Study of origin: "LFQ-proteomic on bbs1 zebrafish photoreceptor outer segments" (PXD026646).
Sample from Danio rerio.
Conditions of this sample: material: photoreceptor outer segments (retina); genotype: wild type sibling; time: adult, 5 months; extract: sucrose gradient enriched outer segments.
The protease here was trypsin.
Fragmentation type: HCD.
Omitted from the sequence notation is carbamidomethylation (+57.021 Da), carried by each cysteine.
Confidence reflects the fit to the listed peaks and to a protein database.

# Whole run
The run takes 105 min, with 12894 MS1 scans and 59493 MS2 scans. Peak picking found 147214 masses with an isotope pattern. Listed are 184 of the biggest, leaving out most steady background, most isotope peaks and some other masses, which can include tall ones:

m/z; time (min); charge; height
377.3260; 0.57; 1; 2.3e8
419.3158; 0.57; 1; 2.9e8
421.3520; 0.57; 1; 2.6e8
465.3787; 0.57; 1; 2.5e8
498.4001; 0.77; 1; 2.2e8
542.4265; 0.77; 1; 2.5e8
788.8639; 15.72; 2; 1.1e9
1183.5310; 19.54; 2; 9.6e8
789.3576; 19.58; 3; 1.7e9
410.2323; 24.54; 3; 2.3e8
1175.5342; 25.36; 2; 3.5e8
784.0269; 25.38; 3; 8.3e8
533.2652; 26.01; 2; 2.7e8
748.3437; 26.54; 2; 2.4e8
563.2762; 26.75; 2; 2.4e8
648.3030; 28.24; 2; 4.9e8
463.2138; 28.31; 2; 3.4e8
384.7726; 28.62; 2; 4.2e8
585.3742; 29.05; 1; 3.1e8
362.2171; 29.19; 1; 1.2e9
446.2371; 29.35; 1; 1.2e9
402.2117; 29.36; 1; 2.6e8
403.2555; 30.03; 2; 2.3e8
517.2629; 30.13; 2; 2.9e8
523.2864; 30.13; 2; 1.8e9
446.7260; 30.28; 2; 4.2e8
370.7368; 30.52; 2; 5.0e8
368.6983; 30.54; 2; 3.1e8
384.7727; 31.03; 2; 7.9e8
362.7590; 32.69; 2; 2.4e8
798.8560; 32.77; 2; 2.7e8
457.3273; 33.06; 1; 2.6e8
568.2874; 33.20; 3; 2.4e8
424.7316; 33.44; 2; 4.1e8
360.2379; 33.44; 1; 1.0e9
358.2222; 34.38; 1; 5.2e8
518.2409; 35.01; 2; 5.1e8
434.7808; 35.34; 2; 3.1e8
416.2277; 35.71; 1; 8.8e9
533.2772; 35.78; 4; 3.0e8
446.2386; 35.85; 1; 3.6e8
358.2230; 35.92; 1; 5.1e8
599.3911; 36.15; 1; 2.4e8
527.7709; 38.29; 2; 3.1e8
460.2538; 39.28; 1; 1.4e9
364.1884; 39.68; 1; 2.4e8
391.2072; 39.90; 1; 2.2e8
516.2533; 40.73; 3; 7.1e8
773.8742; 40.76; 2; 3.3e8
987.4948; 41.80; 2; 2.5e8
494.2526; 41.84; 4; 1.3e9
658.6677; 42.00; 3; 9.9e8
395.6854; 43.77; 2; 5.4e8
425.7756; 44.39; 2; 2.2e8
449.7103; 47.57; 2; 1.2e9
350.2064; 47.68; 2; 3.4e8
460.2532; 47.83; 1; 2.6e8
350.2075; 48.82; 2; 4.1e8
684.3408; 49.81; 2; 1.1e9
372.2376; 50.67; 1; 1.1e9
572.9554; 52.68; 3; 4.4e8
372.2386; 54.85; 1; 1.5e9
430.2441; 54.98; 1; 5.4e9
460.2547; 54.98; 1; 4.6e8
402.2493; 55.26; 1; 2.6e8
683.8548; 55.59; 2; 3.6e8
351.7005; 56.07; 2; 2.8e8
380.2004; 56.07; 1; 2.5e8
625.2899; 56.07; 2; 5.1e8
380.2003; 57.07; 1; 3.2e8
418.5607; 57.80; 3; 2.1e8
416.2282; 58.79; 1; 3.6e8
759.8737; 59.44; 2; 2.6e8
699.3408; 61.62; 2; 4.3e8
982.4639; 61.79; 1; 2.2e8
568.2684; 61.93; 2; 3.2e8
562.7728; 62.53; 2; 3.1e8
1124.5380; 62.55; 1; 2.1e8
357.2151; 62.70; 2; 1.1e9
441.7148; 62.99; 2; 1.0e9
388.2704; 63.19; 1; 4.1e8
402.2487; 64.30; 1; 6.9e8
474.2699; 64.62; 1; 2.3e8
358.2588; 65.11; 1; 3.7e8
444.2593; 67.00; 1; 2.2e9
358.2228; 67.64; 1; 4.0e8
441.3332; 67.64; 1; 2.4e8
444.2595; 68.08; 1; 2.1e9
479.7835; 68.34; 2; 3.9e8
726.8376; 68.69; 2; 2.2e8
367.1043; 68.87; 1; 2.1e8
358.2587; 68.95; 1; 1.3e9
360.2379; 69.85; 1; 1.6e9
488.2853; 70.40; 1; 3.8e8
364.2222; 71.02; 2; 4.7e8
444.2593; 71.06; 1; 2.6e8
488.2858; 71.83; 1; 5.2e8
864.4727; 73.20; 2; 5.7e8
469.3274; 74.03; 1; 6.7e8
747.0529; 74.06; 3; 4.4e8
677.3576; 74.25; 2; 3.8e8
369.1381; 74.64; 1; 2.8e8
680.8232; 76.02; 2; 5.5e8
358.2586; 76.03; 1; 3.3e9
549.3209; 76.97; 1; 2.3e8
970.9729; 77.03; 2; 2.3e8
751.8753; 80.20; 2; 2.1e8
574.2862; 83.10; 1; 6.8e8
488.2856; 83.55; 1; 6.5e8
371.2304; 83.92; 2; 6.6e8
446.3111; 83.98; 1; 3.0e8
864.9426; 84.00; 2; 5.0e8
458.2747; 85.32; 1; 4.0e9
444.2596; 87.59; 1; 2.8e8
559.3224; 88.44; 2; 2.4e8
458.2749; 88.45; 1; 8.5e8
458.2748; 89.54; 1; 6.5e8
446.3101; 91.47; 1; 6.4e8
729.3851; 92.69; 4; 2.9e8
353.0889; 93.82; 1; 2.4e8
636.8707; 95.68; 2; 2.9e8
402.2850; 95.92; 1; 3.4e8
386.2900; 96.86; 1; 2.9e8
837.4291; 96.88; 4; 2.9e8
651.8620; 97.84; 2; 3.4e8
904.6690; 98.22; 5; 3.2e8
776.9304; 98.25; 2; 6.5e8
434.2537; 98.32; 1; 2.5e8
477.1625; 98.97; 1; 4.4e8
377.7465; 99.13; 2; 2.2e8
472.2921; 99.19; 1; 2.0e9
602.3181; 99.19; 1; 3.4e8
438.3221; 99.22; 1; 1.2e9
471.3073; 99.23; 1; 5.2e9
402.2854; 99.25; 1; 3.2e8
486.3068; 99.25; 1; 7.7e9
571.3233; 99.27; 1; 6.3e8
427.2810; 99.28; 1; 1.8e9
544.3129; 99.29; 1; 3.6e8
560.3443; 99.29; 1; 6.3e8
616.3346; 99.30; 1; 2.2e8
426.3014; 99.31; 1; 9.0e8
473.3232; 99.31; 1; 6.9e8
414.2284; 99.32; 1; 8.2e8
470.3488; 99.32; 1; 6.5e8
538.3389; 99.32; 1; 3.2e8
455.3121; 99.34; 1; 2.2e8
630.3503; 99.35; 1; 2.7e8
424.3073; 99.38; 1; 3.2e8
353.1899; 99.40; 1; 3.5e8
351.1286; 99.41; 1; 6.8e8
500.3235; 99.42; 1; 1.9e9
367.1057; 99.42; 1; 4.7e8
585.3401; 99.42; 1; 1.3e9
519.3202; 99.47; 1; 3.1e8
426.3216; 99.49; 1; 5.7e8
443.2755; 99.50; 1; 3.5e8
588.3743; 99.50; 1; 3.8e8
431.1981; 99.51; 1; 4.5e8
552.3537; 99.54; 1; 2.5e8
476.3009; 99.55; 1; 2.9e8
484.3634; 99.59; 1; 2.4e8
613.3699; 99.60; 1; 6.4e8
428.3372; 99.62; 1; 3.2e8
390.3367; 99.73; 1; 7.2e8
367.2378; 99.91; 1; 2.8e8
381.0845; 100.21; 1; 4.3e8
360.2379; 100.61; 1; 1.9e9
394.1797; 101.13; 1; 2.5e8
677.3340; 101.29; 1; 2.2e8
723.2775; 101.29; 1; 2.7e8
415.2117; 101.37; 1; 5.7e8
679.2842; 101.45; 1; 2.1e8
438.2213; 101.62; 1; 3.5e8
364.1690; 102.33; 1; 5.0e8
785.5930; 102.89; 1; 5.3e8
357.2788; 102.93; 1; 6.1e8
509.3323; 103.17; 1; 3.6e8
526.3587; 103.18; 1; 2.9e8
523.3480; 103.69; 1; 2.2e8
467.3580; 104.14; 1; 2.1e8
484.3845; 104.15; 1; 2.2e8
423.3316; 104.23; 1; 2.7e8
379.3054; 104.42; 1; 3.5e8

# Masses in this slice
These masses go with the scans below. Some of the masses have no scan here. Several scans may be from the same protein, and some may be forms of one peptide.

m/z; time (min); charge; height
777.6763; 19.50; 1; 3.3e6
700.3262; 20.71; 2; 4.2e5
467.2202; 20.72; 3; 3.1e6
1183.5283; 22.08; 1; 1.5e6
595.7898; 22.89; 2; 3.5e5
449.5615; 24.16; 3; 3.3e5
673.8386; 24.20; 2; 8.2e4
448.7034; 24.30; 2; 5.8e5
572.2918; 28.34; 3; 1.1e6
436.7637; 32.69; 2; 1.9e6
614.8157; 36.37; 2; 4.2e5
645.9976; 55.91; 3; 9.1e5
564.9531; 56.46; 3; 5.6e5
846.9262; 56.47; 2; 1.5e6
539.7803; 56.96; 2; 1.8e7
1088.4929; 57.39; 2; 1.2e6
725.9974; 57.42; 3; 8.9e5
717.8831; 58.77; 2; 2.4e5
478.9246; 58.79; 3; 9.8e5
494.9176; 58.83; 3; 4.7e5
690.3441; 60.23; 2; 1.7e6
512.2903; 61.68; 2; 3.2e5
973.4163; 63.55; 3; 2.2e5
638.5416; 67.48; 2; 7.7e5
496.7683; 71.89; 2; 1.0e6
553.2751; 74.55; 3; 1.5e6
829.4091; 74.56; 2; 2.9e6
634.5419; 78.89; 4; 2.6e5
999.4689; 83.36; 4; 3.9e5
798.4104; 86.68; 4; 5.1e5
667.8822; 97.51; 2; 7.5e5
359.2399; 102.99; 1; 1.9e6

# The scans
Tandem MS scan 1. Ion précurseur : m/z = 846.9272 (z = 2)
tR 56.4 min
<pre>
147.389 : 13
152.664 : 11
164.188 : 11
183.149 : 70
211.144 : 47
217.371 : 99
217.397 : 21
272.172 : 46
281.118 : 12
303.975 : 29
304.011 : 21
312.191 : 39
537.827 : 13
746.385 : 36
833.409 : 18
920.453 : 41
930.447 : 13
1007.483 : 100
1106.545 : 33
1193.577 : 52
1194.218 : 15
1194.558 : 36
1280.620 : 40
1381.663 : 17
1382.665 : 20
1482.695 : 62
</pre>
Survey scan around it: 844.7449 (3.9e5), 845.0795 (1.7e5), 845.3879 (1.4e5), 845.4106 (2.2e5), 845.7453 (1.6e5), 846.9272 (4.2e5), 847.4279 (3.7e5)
Peptide: PITTSSVSSSPFTEPR (99%)
From: Reticulon (rtn1a, Q4G5V7)
Annotation: y(2) (272.172) | y(6) (746.385) | y(7) (833.409) | y(8) (920.453) | y(9) (1007.483) | y(10) (1106.545) | y(11) (1193.577) | y(12) (1280.620) | y(13) (1381.663) | y(14) (1482.695) | b(2) (211.144) | b(3) (312.191) | a(2) (183.149) | y(13) M+1 (1382.665)

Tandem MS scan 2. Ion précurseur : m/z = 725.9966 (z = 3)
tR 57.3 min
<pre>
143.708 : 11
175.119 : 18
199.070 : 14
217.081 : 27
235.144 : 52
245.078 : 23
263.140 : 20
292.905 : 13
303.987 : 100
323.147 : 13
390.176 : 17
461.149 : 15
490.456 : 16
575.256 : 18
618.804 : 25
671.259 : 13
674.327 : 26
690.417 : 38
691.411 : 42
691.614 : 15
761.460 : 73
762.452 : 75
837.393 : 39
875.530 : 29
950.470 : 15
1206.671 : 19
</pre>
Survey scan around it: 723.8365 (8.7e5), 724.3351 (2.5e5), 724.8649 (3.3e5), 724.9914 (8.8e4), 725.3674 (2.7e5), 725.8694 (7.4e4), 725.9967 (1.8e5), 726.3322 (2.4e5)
Peptide: YVSSGTCGAAGQSLYVANHAY (90%)
From: Fructose-bisphosphate aldolase C-B (aldocb, Q8JH70)
Annotation: y(3) (390.176) | y(5) (575.256) | y(6) (674.327) | y(7) (837.393) | y(8) (950.470) | b(2) (263.140) | a(2) (235.144) | int. ANH (323.147)

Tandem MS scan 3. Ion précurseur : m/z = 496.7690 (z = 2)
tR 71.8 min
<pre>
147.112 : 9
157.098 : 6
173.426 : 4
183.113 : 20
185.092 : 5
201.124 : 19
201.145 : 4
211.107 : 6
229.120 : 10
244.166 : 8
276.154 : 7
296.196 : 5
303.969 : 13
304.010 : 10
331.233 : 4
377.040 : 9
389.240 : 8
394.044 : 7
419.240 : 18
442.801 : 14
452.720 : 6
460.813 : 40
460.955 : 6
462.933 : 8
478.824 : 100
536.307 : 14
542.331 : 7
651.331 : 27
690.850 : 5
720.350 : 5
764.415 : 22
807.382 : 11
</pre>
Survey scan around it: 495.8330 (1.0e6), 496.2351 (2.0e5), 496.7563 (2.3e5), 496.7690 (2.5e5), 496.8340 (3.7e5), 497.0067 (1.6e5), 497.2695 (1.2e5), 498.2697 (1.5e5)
Peptide: EVIDFLEK (99%)
From: Nucleobindin-2a isoform X1 (nucb2a, A0AC58FXX9)
Annotation: y(1) (147.112) | y(2) (276.154) | y(3) (389.240) | y(4) (536.307) | y(5) (651.331) | y(6) (764.415) | b(2) (229.120) | b(2)-H2O (211.107) | a(2) (201.124)

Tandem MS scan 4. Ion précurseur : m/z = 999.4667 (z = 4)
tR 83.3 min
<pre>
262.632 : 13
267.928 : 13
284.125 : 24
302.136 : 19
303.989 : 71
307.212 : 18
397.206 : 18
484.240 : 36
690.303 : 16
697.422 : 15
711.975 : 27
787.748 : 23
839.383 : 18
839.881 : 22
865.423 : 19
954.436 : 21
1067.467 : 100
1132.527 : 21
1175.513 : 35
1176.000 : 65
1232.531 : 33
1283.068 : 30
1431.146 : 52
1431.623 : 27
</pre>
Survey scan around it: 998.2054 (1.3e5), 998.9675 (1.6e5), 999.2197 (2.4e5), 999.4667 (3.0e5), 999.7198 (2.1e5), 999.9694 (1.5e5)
Peptide: DSVLSFGQQGLPTVTLSEPEDDSAASSANHSPNHSPTGR isolated at M+2 (35%); DSVLSFGQQ[Deamidated]GLPTVTLSEPEDDSAASSANHSPNHSPTGR isolated at M+1 (10%); DSVLSFGQ[Deamidated]QGLPTVTLSEPEDDSAASSANHSPNHSPTGR isolated at M+1 (10%)
Either deamidation, or the instrument picked a heavier isotope.
From: Reticulon (rtn1a, Q4G5V7), if the peptide is right
Annotation (top candidate): y(8) (865.423) | y(17)++ (839.383) | y(21)++ (1067.467) | y(21)+++ (711.975) | y(23)++ (1175.513) | y(28)++ (1431.146) | y(28)+++ (954.436) | b(3) (302.136) | y(14)-NH3 (1431.623) | b(3)-H2O (284.125) | b(4)-H2O (397.206) | b(5)-H2O (484.240) | y(17)++ M+1 (839.881)

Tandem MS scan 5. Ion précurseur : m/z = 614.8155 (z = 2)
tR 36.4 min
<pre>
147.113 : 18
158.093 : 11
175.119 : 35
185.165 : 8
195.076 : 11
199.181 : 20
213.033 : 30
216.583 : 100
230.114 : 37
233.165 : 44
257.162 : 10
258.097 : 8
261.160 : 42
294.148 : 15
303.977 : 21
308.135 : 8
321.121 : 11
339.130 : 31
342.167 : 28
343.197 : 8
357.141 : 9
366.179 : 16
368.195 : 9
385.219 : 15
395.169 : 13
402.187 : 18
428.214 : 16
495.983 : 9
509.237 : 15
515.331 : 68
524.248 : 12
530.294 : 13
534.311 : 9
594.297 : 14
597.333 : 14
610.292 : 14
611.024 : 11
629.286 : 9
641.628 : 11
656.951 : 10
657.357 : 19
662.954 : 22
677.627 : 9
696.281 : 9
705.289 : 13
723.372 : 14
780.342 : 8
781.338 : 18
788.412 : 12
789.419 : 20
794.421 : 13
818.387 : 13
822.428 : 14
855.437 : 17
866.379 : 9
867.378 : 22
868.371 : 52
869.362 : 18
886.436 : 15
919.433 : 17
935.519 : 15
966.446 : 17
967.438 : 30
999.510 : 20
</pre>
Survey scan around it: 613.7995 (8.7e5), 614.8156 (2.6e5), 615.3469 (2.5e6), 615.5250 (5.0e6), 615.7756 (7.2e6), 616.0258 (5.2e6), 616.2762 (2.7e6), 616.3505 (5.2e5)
Peptide: TQLYINTTM[Oxidation]K (90%)
From: Reticulon (rtn1a, Q4G5V7)
Annotation: y(1) (147.113) | y(2) (294.148) | y(5) (610.292) | y(6) (723.372) | y(7) (886.436) | b(2) (230.114) | b(3) (343.197) | y(8)-CH4SO (935.519)

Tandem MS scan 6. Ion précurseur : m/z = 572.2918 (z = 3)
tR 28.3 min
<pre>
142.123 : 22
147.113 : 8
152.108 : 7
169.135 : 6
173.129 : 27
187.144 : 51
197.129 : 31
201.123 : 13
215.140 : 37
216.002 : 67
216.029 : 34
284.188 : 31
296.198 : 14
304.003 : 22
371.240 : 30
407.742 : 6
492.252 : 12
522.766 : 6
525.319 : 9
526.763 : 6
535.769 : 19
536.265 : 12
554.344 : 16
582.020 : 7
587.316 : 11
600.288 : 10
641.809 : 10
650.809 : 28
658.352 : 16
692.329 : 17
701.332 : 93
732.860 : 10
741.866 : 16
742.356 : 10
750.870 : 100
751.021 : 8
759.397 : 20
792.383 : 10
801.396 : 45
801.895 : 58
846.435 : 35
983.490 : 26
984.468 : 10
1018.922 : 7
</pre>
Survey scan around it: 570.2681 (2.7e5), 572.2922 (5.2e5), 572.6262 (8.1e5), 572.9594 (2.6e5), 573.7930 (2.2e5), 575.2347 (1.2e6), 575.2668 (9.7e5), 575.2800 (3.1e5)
Peptide: ITVTTESHSTASEPVR (99%)
From: Reticulon (rtn1a, Q4G5V7)
Annotation: y(3) (371.240) | y(5) (587.316) | y(6) (658.352) | y(7) (759.397) | y(8) (846.435) | y(9) (983.490) | y(9)++ (492.252) | y(10)++ (535.769) | y(11)++ (600.288) | y(12)++ (650.809) | y(13)++ (701.332) | y(14)++ (750.870) | y(15)++ (801.396) | b(2) (215.140) | y(10)-H2O++ (526.763) | y(12)-H2O++ (641.809) | y(13)-H2O++ (692.329) | y(14)-H2O++ (741.866) | y(14)-NH3++ (742.356) | y(15)-H2O++ (792.383) | b(2)-H2O (197.129) | b(3)-H2O (296.198) | a(2) (187.144) | int. TV-CO (173.129) | int. TV (201.123) | y(15)++ M+1 (801.895)

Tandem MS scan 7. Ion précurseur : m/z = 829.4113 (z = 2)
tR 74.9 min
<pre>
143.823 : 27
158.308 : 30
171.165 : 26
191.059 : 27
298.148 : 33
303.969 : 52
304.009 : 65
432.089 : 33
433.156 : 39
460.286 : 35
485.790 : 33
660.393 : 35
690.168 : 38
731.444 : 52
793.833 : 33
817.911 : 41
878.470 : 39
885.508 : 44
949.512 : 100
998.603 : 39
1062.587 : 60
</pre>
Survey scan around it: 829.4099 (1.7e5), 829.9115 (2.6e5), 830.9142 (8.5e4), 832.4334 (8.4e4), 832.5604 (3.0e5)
Peptide: YSSEEIAM[Oxidation]ATVTALR (90%)
From: Fructose-bisphosphate aldolase C-B (aldocb, Q8JH70)
Annotation: y(4) (460.286) | y(6) (660.393) | y(7) (731.444) | y(8) (878.470) | y(9) (949.512) | y(10) (1062.587) | y(9)-CH4SO (885.508) | int. SSEE (433.156)

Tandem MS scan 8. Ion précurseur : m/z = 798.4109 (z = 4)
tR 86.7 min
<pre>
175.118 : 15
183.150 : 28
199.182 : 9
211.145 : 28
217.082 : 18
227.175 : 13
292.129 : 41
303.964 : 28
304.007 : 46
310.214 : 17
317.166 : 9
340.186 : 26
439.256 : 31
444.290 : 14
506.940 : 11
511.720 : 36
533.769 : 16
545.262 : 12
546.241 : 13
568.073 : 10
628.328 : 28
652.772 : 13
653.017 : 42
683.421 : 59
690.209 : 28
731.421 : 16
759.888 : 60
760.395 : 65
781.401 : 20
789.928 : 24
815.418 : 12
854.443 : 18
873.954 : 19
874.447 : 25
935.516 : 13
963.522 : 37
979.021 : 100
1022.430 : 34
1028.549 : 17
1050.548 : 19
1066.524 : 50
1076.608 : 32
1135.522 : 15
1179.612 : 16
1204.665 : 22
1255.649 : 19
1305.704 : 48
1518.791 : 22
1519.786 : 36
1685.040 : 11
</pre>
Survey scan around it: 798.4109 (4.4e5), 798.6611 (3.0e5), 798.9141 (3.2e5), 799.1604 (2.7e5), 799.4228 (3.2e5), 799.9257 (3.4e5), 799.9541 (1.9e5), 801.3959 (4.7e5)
Peptide: YASICQQNGIVPIVEPEILPDGEHDLKR (90%)
From: Fructose-bisphosphate aldolase C-B (aldocb, Q8JH70)
Annotation: y(1) (175.118) | y(7) (854.443) | y(9) (1066.524) | y(9)++ (533.769) | y(10) (1179.612) | y(13) (1518.791) | y(13)++ (759.888) | y(13)+++ (506.940) | y(15)++ (873.954) | y(17)++ (979.021) | y(17)+++ (653.017) | y(18)++ (1028.549) | b(9) (1022.430) | b(10) (1135.522) | y(14)-H2O++ (815.418) | int. IVP (310.214) | int. PEI (340.186) | int. PIVE (439.256) | y(13)++ M+1 (760.395) | y(13) M+1 (1519.786)

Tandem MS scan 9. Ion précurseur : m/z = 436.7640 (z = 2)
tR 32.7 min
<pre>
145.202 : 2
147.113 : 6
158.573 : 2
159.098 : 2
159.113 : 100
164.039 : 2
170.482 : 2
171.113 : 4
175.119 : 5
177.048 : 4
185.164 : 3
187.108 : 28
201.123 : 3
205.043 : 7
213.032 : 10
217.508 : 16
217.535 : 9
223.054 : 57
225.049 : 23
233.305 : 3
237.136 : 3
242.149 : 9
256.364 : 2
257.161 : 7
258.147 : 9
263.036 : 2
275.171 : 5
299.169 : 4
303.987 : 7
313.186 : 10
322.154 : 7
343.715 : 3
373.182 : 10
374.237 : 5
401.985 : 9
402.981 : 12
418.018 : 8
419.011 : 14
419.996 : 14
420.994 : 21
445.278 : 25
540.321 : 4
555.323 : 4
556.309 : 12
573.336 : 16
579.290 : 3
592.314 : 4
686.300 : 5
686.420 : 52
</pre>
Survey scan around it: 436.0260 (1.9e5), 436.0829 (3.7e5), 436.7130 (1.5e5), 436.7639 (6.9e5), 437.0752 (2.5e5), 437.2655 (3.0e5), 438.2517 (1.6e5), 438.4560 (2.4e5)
Peptide: SVLQAVQK (65%); SVIQAVQK (35%)
Leucine and isoleucine cannot be told apart here.
From: Reticulon (rtn1a, Q4G5V7)
Annotation (top candidate): y(1) (147.113) | y(2) (275.171) | y(3) (374.237) | y(4) (445.278) | y(5) (573.336) | y(6) (686.420) | y(6)++ (343.715) | b(2) (187.108) | y(2)-H2O (257.161) | y(2)-NH3 (258.147) | y(5)-NH3 (556.309) | a(2) (159.113) | int. AV (171.113) | int. LQ (242.149) | int. QAV (299.169) | int. LQA (313.186)

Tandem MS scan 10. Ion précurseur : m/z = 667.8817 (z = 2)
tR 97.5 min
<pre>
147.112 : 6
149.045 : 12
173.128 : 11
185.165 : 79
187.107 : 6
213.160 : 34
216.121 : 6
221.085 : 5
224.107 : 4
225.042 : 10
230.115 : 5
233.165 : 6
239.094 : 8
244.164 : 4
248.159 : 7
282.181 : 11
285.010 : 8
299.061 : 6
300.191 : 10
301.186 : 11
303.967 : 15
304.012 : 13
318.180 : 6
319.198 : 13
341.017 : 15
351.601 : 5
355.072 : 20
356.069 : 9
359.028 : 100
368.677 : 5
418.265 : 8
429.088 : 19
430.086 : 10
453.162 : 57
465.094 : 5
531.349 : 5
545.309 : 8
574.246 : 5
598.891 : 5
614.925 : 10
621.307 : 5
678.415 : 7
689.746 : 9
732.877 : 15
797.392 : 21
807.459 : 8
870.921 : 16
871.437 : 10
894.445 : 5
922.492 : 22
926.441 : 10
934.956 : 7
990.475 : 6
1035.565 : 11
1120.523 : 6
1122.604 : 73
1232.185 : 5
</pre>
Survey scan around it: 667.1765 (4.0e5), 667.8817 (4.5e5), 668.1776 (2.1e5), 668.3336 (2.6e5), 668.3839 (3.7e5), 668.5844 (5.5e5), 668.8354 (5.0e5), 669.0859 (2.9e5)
Peptide: LVSLDEFLVATK (99%)
From: Nucleobindin-2a isoform X1 (nucb2a, A0AC58FXX9)
Annotation: y(1) (147.112) | y(2) (248.159) | y(3) (319.198) | y(4) (418.265) | y(5) (531.349) | y(6) (678.415) | y(7) (807.459) | y(8) (922.492) | y(9) (1035.565) | y(10) (1122.604) | b(2) (213.160) | b(3) (300.191) | y(3)-H2O (301.186) | b(3)-H2O (282.181) | a(2) (185.165)
Another precursor seems to contribute: LGFLNEQQFEEWVRPHDMLGPK, charge 4, m/z 668.33; its peaks: y(2) (244.164) | b(3) (318.180) | b(5) (545.309) | y(7) (797.392) | y(8) (894.445)

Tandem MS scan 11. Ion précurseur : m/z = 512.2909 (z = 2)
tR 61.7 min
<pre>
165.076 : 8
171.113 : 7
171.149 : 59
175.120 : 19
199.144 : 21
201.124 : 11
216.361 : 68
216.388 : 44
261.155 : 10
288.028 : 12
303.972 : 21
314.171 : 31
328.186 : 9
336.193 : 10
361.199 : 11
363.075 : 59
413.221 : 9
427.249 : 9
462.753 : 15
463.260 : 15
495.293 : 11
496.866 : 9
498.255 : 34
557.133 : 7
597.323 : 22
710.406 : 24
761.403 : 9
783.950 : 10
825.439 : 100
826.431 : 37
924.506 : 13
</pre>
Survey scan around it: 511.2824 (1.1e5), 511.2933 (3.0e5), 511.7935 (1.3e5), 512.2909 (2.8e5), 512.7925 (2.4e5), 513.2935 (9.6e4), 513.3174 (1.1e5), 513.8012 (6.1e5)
Peptide: VVDLVHWR (99%)
From: Reticulon (rtn1a, Q4G5V7)
Annotation: y(1) (175.120) | y(2) (361.199) | y(3) (498.255) | y(4) (597.323) | y(5) (710.406) | y(6) (825.439) | y(6)++ (413.221) | y(7) (924.506) | y(7)++ (462.753) | b(2) (199.144) | b(3) (314.171) | b(4) (427.249) | a(2) (171.149) | int. VDL (328.186)

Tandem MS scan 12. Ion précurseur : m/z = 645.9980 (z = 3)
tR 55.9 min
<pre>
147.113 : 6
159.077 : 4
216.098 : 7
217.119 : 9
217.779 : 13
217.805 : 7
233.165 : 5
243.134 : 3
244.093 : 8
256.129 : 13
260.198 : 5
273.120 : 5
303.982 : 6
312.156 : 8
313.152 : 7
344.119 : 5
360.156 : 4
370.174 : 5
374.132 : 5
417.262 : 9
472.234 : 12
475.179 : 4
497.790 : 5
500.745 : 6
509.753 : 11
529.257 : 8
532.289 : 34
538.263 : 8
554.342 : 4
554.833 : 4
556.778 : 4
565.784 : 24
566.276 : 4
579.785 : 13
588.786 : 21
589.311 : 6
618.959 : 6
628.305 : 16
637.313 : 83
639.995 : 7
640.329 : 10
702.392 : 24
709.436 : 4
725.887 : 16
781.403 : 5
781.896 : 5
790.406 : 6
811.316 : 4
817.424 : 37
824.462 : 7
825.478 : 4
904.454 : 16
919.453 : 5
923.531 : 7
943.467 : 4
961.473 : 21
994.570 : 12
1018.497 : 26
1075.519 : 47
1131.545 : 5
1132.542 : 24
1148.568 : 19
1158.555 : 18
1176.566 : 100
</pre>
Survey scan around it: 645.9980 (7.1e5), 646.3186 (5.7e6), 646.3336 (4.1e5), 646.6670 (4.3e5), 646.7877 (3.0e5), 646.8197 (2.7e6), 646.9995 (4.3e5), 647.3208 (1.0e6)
Peptide: QDIEGGNDIAVDHQALLK (99%)
From: Nucleobindin-2a isoform X1 (nucb2a, A0AC58FXX9)
Annotation: y(1) (147.113) | y(2) (260.198) | y(6) (709.436) | y(7) (824.462) | y(8) (923.531) | y(9) (994.570) | y(9)++ (497.790) | y(14)++ (725.887) | y(15)++ (790.406) | y(17)++ (904.454) | b(2) (244.093) | y(15)-H2O++ (781.403) | y(15)-NH3++ (781.896) | b(8)-H2O (811.316) | a(2) (216.098) | precursor-H2O+++ (639.995) | precursor-NH3+++ (640.329)

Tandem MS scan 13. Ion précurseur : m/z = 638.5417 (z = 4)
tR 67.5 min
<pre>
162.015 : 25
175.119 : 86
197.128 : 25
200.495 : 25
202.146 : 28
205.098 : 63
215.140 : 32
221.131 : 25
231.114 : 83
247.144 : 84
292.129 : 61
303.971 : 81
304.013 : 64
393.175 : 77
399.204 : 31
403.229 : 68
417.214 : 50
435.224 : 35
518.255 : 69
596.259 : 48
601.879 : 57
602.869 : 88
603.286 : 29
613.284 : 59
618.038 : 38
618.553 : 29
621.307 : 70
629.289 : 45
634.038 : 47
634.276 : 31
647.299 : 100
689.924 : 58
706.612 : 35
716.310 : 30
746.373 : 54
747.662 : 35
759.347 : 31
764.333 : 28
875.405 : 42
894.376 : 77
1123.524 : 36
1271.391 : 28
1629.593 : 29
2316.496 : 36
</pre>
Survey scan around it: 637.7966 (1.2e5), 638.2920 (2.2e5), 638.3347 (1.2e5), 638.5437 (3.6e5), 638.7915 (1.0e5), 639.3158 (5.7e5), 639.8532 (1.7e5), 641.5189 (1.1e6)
Peptide: QFEYLNHM[Oxidation]NPHTFEVEDLDR isolated at M+1 (90%)
From: Nucleobindin-2a isoform X1 (nucb2a, A0AC58FXX9)
Annotation: y(1) (175.119) | y(3) (403.229) | y(4) (518.255) | y(5) (647.299) | y(6) (746.373) | y(7) (875.405) | y(9) (1123.524) | y(5)-H2O (629.289) | b(14)-NH3++ (894.376) | precursor-NH3++++ (634.038)

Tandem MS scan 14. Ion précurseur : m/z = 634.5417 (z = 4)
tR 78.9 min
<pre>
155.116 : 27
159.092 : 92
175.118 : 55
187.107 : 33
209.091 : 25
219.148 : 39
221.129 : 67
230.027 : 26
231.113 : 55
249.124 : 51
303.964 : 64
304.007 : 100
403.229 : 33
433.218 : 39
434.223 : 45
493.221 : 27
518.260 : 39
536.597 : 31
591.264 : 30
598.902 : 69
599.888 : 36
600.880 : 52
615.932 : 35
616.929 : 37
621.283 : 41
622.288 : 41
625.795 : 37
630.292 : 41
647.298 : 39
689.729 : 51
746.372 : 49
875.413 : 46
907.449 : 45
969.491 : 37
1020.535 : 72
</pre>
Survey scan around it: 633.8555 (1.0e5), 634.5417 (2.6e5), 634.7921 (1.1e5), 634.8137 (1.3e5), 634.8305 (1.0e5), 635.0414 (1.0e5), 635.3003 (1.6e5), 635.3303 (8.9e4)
Peptide: QFEYLNHMNPHTFEVEDLDR isolated at M+1 (90%)
From: Nucleobindin-2a isoform X1 (nucb2a, A0AC58FXX9)
Annotation: y(1) (175.118) | y(3) (403.229) | y(4) (518.260) | y(5) (647.298) | y(6) (746.372) | y(7) (875.413) | y(10)-NH3++ (622.288)

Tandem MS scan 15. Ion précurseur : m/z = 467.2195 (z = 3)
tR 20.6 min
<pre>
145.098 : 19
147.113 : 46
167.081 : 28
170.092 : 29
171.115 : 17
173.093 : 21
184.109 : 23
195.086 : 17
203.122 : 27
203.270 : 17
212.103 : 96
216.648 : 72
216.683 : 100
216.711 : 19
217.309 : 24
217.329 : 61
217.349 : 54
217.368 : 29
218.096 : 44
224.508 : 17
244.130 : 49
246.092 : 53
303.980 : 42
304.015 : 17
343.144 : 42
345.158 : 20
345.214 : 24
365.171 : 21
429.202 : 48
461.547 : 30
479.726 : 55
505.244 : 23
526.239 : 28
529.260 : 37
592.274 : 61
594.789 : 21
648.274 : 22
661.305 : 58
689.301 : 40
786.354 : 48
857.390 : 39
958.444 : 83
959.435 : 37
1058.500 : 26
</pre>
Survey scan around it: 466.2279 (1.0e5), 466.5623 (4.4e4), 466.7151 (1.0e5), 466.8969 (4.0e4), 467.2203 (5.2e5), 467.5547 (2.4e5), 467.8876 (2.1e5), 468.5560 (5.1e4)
Peptide: PNMVTAGHSCPTK (99%)
From: Fructose-bisphosphate aldolase C-B (aldocb, Q8JH70)
Annotation: y(1) (147.113) | y(3) (345.214) | y(4) (505.244) | y(5) (592.274) | y(6)++ (365.171) | y(7) (786.354) | y(8) (857.390) | y(8)++ (429.202) | y(9) (958.444) | y(9)++ (479.726) | y(10)++ (529.260) | y(11)++ (594.789) | b(2) (212.103) | b(3) (343.144) | b(5)-NH3 (526.239) | a(2) (184.109) | precursor-NH3+++ (461.547) | int. TA-CO (145.098) | int. TA (173.093) | int. NM-CO (218.096) | int. NM (246.092) | int. NMV (345.158)

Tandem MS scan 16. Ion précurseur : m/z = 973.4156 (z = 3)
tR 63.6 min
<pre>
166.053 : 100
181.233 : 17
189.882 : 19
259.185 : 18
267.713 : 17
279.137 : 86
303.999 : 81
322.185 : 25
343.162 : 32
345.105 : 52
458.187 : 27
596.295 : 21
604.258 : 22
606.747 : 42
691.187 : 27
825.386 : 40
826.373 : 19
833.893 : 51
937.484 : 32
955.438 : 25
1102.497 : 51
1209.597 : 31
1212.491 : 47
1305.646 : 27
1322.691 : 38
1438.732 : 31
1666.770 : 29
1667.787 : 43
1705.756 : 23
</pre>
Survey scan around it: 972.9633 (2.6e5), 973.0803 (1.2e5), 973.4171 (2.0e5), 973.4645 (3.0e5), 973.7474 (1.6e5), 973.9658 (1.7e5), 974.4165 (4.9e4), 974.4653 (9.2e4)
Peptide: TSTGSAGGQHAFPYVEDPSDEEM[Oxidation]ADFR isolated at M+1 (60%)
From: Reticulon (rtn1a, Q4G5V7), if the peptide is right
Annotation: y(2) (322.185) | y(10) (1212.491) | y(10)++ (606.747) | b(11) (955.438) | b(12) (1102.497) | b(17) (1705.756)

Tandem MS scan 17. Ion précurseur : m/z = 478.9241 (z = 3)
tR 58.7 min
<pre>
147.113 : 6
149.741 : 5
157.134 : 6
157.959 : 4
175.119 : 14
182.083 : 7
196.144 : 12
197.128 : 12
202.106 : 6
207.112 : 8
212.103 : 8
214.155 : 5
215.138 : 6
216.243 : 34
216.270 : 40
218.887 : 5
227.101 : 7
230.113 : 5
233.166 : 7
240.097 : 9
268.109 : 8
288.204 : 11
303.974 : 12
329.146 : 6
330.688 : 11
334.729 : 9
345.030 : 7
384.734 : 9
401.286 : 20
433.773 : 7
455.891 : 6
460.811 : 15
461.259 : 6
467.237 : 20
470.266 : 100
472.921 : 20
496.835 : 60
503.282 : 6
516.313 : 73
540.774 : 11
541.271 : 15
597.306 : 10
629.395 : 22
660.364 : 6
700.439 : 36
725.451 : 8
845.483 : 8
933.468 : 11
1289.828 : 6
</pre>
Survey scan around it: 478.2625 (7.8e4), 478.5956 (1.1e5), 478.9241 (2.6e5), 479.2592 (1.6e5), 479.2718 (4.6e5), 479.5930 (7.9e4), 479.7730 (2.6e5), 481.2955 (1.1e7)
Peptide: QLLFSADERIDK (90%)
From: Fructose-bisphosphate aldolase C-B (aldocb, Q8JH70)
Annotation: y(1) (147.113) | y(5)++ (330.688) | y(8) (933.468) | y(8)++ (467.237) | y(9)++ (540.774) | y(10)++ (597.306) | b(6) (660.364) | a(2) (214.155) | precursor-H2O+++ (472.921) | y(9)++ M+1 (541.271)

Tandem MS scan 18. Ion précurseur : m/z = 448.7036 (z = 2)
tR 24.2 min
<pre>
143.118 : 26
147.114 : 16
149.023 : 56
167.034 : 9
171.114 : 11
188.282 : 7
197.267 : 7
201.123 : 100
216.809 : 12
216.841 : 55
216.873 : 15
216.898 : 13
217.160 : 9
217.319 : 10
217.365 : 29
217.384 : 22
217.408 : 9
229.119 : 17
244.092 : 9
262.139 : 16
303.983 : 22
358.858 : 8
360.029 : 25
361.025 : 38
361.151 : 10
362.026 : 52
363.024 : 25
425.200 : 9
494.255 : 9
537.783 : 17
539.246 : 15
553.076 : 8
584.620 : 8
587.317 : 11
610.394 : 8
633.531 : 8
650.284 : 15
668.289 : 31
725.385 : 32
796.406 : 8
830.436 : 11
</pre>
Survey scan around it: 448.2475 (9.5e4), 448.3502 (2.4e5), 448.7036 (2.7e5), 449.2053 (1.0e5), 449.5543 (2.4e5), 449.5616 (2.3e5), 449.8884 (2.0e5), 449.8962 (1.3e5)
Peptide: DLENYDK (99%)
From: Nucleobindin-2a isoform X1 (nucb2a, A0AC58FXX9)
Annotation: y(1) (147.114) | y(2) (262.139) | y(3) (425.200) | y(4) (539.246) | y(5) (668.289) | b(2) (229.119) | y(5)-H2O (650.284) | a(2) (201.123)

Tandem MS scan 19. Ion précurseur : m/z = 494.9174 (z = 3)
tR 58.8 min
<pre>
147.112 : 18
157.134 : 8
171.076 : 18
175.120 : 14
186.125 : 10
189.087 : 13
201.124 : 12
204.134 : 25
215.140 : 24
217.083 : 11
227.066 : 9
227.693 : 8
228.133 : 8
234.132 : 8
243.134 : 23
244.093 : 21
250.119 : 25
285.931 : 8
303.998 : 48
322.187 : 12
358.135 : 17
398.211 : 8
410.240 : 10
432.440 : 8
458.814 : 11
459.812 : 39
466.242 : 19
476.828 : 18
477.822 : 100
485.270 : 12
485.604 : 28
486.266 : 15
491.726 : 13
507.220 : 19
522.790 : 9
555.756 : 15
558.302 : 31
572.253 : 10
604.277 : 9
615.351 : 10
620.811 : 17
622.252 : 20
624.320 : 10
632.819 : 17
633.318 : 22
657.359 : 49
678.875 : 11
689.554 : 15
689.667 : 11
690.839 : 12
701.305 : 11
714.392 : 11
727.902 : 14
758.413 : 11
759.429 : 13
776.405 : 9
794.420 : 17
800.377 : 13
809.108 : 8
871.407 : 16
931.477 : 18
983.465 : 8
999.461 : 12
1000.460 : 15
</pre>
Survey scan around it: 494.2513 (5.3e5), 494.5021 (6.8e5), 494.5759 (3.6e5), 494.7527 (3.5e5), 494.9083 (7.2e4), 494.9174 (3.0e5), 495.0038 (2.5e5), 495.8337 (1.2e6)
Peptide: IELQQAVEHMER (99%)
From: Nucleobindin-2a isoform X1 (nucb2a, A0AC58FXX9)
Annotation: y(1) (175.120) | y(4) (572.253) | y(5) (701.305) | y(6) (800.377) | y(7) (871.407) | y(8) (999.461) | y(10)++ (620.811) | b(2) (243.134) | y(8)-NH3++ (491.726) | y(9)-NH3++ (555.756) | a(2) (215.140) | y(8) M+1 (1000.460)
Another precursor seems to contribute: DQNYPGAIAIHHPNVAEK, charge 4, m/z 494.25; its peaks: y(1) (147.112) | b(2) (244.093) | b(3) (358.135) | y(6) (657.359) | y(7) (794.420) | y(8) (931.477)

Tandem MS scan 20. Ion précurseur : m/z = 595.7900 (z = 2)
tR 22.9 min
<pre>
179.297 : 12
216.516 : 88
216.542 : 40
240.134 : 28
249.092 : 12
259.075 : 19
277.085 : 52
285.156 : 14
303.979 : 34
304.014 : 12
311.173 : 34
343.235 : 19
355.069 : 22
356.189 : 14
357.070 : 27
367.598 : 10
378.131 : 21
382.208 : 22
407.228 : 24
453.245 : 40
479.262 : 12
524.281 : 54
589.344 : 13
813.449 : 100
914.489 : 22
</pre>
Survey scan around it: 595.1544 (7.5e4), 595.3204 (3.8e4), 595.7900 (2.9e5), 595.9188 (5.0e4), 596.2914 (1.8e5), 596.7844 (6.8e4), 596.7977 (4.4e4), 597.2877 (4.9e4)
Peptide: M[Oxidation]ETPQSASPVK (90%)
From: Reticulon (rtn1a, Q4G5V7)
Annotation: y(3) (343.235) | y(8) (813.449) | y(8)++ (407.228) | y(9) (914.489) | b(2) (277.085) | b(3) (378.131) | b(2)-H2O (259.075) | a(2) (249.092)

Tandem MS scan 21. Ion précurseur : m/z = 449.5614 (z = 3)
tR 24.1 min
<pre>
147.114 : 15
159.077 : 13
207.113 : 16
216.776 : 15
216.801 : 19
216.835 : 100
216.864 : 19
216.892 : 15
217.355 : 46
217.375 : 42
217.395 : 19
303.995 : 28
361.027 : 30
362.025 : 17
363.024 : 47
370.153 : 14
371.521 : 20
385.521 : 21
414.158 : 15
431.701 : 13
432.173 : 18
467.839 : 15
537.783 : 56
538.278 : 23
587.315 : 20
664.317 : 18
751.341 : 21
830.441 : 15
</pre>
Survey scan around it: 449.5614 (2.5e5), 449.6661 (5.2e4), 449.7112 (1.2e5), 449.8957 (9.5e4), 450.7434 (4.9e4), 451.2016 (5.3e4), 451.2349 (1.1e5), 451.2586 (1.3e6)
Peptide: ASNPFDKPQTNK (90%)
From: Reticulon (rtn1a, Q4G5V7)
Annotation: y(1) (147.114) | y(5) (587.315) | y(7) (830.441) | y(9)++ (537.783) | b(2) (159.077)

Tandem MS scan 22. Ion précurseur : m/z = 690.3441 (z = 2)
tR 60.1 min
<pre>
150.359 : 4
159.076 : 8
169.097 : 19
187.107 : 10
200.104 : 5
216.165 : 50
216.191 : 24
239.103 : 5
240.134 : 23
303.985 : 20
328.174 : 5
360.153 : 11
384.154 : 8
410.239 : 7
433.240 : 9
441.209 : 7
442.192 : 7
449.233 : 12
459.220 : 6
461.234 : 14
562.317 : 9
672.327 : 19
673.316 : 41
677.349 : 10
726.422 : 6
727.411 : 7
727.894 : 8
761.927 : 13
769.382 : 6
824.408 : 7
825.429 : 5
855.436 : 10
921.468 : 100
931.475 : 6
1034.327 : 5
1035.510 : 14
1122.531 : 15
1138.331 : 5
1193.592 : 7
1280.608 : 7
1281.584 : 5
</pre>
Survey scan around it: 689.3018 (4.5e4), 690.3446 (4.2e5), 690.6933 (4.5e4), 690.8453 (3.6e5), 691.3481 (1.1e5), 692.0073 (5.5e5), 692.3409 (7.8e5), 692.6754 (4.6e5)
Peptide: VSASNPFDLSAGSK (99%)
From: Reticulon (rtn1a, Q4G5V7)
Annotation: y(5) (449.233) | y(6) (562.317) | y(7) (677.349) | y(8) (824.408) | y(9) (921.468) | y(9)++ (461.234) | y(10) (1035.510) | y(11) (1122.531) | y(12) (1193.592) | y(13) (1280.608) | b(2) (187.107) | b(5) (459.220) | b(2)-H2O (169.097) | b(3)-H2O (240.134) | b(5)-H2O (441.209) | b(5)-NH3 (442.192) | int. SA (159.076) | int. PFD (360.153)

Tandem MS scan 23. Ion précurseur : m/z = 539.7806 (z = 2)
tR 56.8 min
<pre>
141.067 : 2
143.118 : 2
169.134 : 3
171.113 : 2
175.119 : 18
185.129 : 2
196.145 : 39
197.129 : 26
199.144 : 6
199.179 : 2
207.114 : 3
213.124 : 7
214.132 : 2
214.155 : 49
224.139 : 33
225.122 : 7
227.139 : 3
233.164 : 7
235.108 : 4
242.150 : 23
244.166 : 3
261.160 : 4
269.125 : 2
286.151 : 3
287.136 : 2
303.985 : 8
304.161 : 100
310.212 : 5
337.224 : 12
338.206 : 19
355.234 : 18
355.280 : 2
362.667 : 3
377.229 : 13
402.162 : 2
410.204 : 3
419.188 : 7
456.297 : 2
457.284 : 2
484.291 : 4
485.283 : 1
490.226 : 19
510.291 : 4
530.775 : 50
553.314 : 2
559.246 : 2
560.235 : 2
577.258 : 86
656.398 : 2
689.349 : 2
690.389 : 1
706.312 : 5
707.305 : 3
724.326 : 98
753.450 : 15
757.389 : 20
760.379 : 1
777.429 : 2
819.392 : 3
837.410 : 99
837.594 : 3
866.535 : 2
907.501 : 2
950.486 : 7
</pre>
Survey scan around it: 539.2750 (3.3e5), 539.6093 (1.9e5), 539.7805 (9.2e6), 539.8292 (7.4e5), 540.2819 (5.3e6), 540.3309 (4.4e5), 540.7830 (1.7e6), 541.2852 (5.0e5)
Peptide: QLLFSADER (99%)
From: Fructose-bisphosphate aldolase C-B (aldocb, Q8JH70)
Annotation: y(1) (175.119) | y(2) (304.161) | y(3) (419.188) | y(4) (490.226) | y(5) (577.258) | y(6) (724.326) | y(6)++ (362.667) | y(7) (837.410) | y(8) (950.486) | b(2) (242.150) | b(3) (355.234) | y(2)-H2O (286.151) | y(2)-NH3 (287.136) | y(3)-NH3 (402.162) | y(5)-H2O (559.246) | y(5)-NH3 (560.235) | y(6)-H2O (706.312) | y(6)-NH3 (707.305) | y(7)-H2O (819.392) | y(7)-H2O++ (410.204) | b(2)-H2O (224.139) | b(2)-NH3 (225.122) | b(3)-H2O (337.224) | b(3)-NH3 (338.206) | b(4)-H2O (484.291) | b(7)-H2O (757.389) | a(2) (214.155) | precursor-H2O++ (530.775) | int. FS-CO (207.114) | int. LF-CO (233.164) | int. FS (235.108) | int. LF (261.160)

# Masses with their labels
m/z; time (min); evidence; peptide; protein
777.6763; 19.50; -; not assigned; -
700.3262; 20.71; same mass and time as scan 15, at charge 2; PNMVTAGHSCPTK; aldocb
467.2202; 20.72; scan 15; PNMVTAGHSCPTK; aldocb
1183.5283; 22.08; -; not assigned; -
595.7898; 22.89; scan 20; M[Oxidation]ETPQSASPVK; rtn1a
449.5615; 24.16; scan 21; ASNPFDKPQTNK; rtn1a
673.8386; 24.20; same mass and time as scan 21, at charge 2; ASNPFDKPQTNK; rtn1a
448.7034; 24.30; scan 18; DLENYDK; nucb2a
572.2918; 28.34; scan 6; ITVTTESHSTASEPVR; rtn1a
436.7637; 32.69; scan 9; SVLQAVQK (I or L uncertain); rtn1a
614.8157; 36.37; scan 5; TQLYINTTM[Oxidation]K; rtn1a
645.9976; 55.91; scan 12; QDIEGGNDIAVDHQALLK; nucb2a
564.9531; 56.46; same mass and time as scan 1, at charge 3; PITTSSVSSSPFTEPR; rtn1a
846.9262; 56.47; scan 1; PITTSSVSSSPFTEPR; rtn1a
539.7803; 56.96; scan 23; QLLFSADER; aldocb
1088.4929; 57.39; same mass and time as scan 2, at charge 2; YVSSGTCGAAGQSLYVANHAY; aldocb
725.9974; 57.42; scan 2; YVSSGTCGAAGQSLYVANHAY; aldocb
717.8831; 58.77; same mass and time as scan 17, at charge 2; QLLFSADERIDK; aldocb
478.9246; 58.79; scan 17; QLLFSADERIDK; aldocb
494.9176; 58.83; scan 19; IELQQAVEHMER; nucb2a
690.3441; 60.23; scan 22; VSASNPFDLSAGSK; rtn1a
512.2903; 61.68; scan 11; VVDLVHWR; rtn1a
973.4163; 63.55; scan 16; TSTGSAGGQHAFPYVEDPSDEEM[Oxidation]ADFR isolated at M+1 (uncertain); rtn1a, if the peptide is right
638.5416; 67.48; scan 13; QFEYLNHM[Oxidation]NPHTFEVEDLDR isolated at M+1; nucb2a
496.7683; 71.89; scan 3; EVIDFLEK; nucb2a
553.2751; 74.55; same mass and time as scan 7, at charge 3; YSSEEIAM[Oxidation]ATVTALR; aldocb
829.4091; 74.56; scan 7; YSSEEIAM[Oxidation]ATVTALR; aldocb
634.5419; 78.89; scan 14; QFEYLNHMNPHTFEVEDLDR isolated at M+1; nucb2a
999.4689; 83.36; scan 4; DSVLSFGQQGLPTVTLSEPEDDSAASSANHSPNHSPTGR isolated at M+2 (only a guess); rtn1a, if the peptide is right
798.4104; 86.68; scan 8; YASICQQNGIVPIVEPEILPDGEHDLKR; aldocb
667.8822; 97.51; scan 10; LVSLDEFLVATK; nucb2a
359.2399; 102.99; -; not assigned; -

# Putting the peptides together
- Scans 1, 5, 6, 9, 11, 20, 21 and 22: 8 peptides of Reticulon (rtn1a, Q4G5V7). These scans cover residues 258-284, 440-465, 529-544, 632-639, 686-693 and 722-731 of its 818 residues. Scans 4 and 16 may belong here too.
- Scans 2, 7, 8, 15, 17 and 23: 6 peptides of Fructose-bisphosphate aldolase C-B (aldocb, Q8JH70). These scans cover residues 61-72, 174-201, 231-258 and 343-363 of its 363 residues.
- Scans 3, 10, 12, 13, 14, 18 and 19: 6 peptides of Nucleobindin-2a isoform X1 (nucb2a, A0AC58FXX9). These scans cover residues 59-66, 121-158, 166-172, 314-325 and 389-400 of its 497 residues.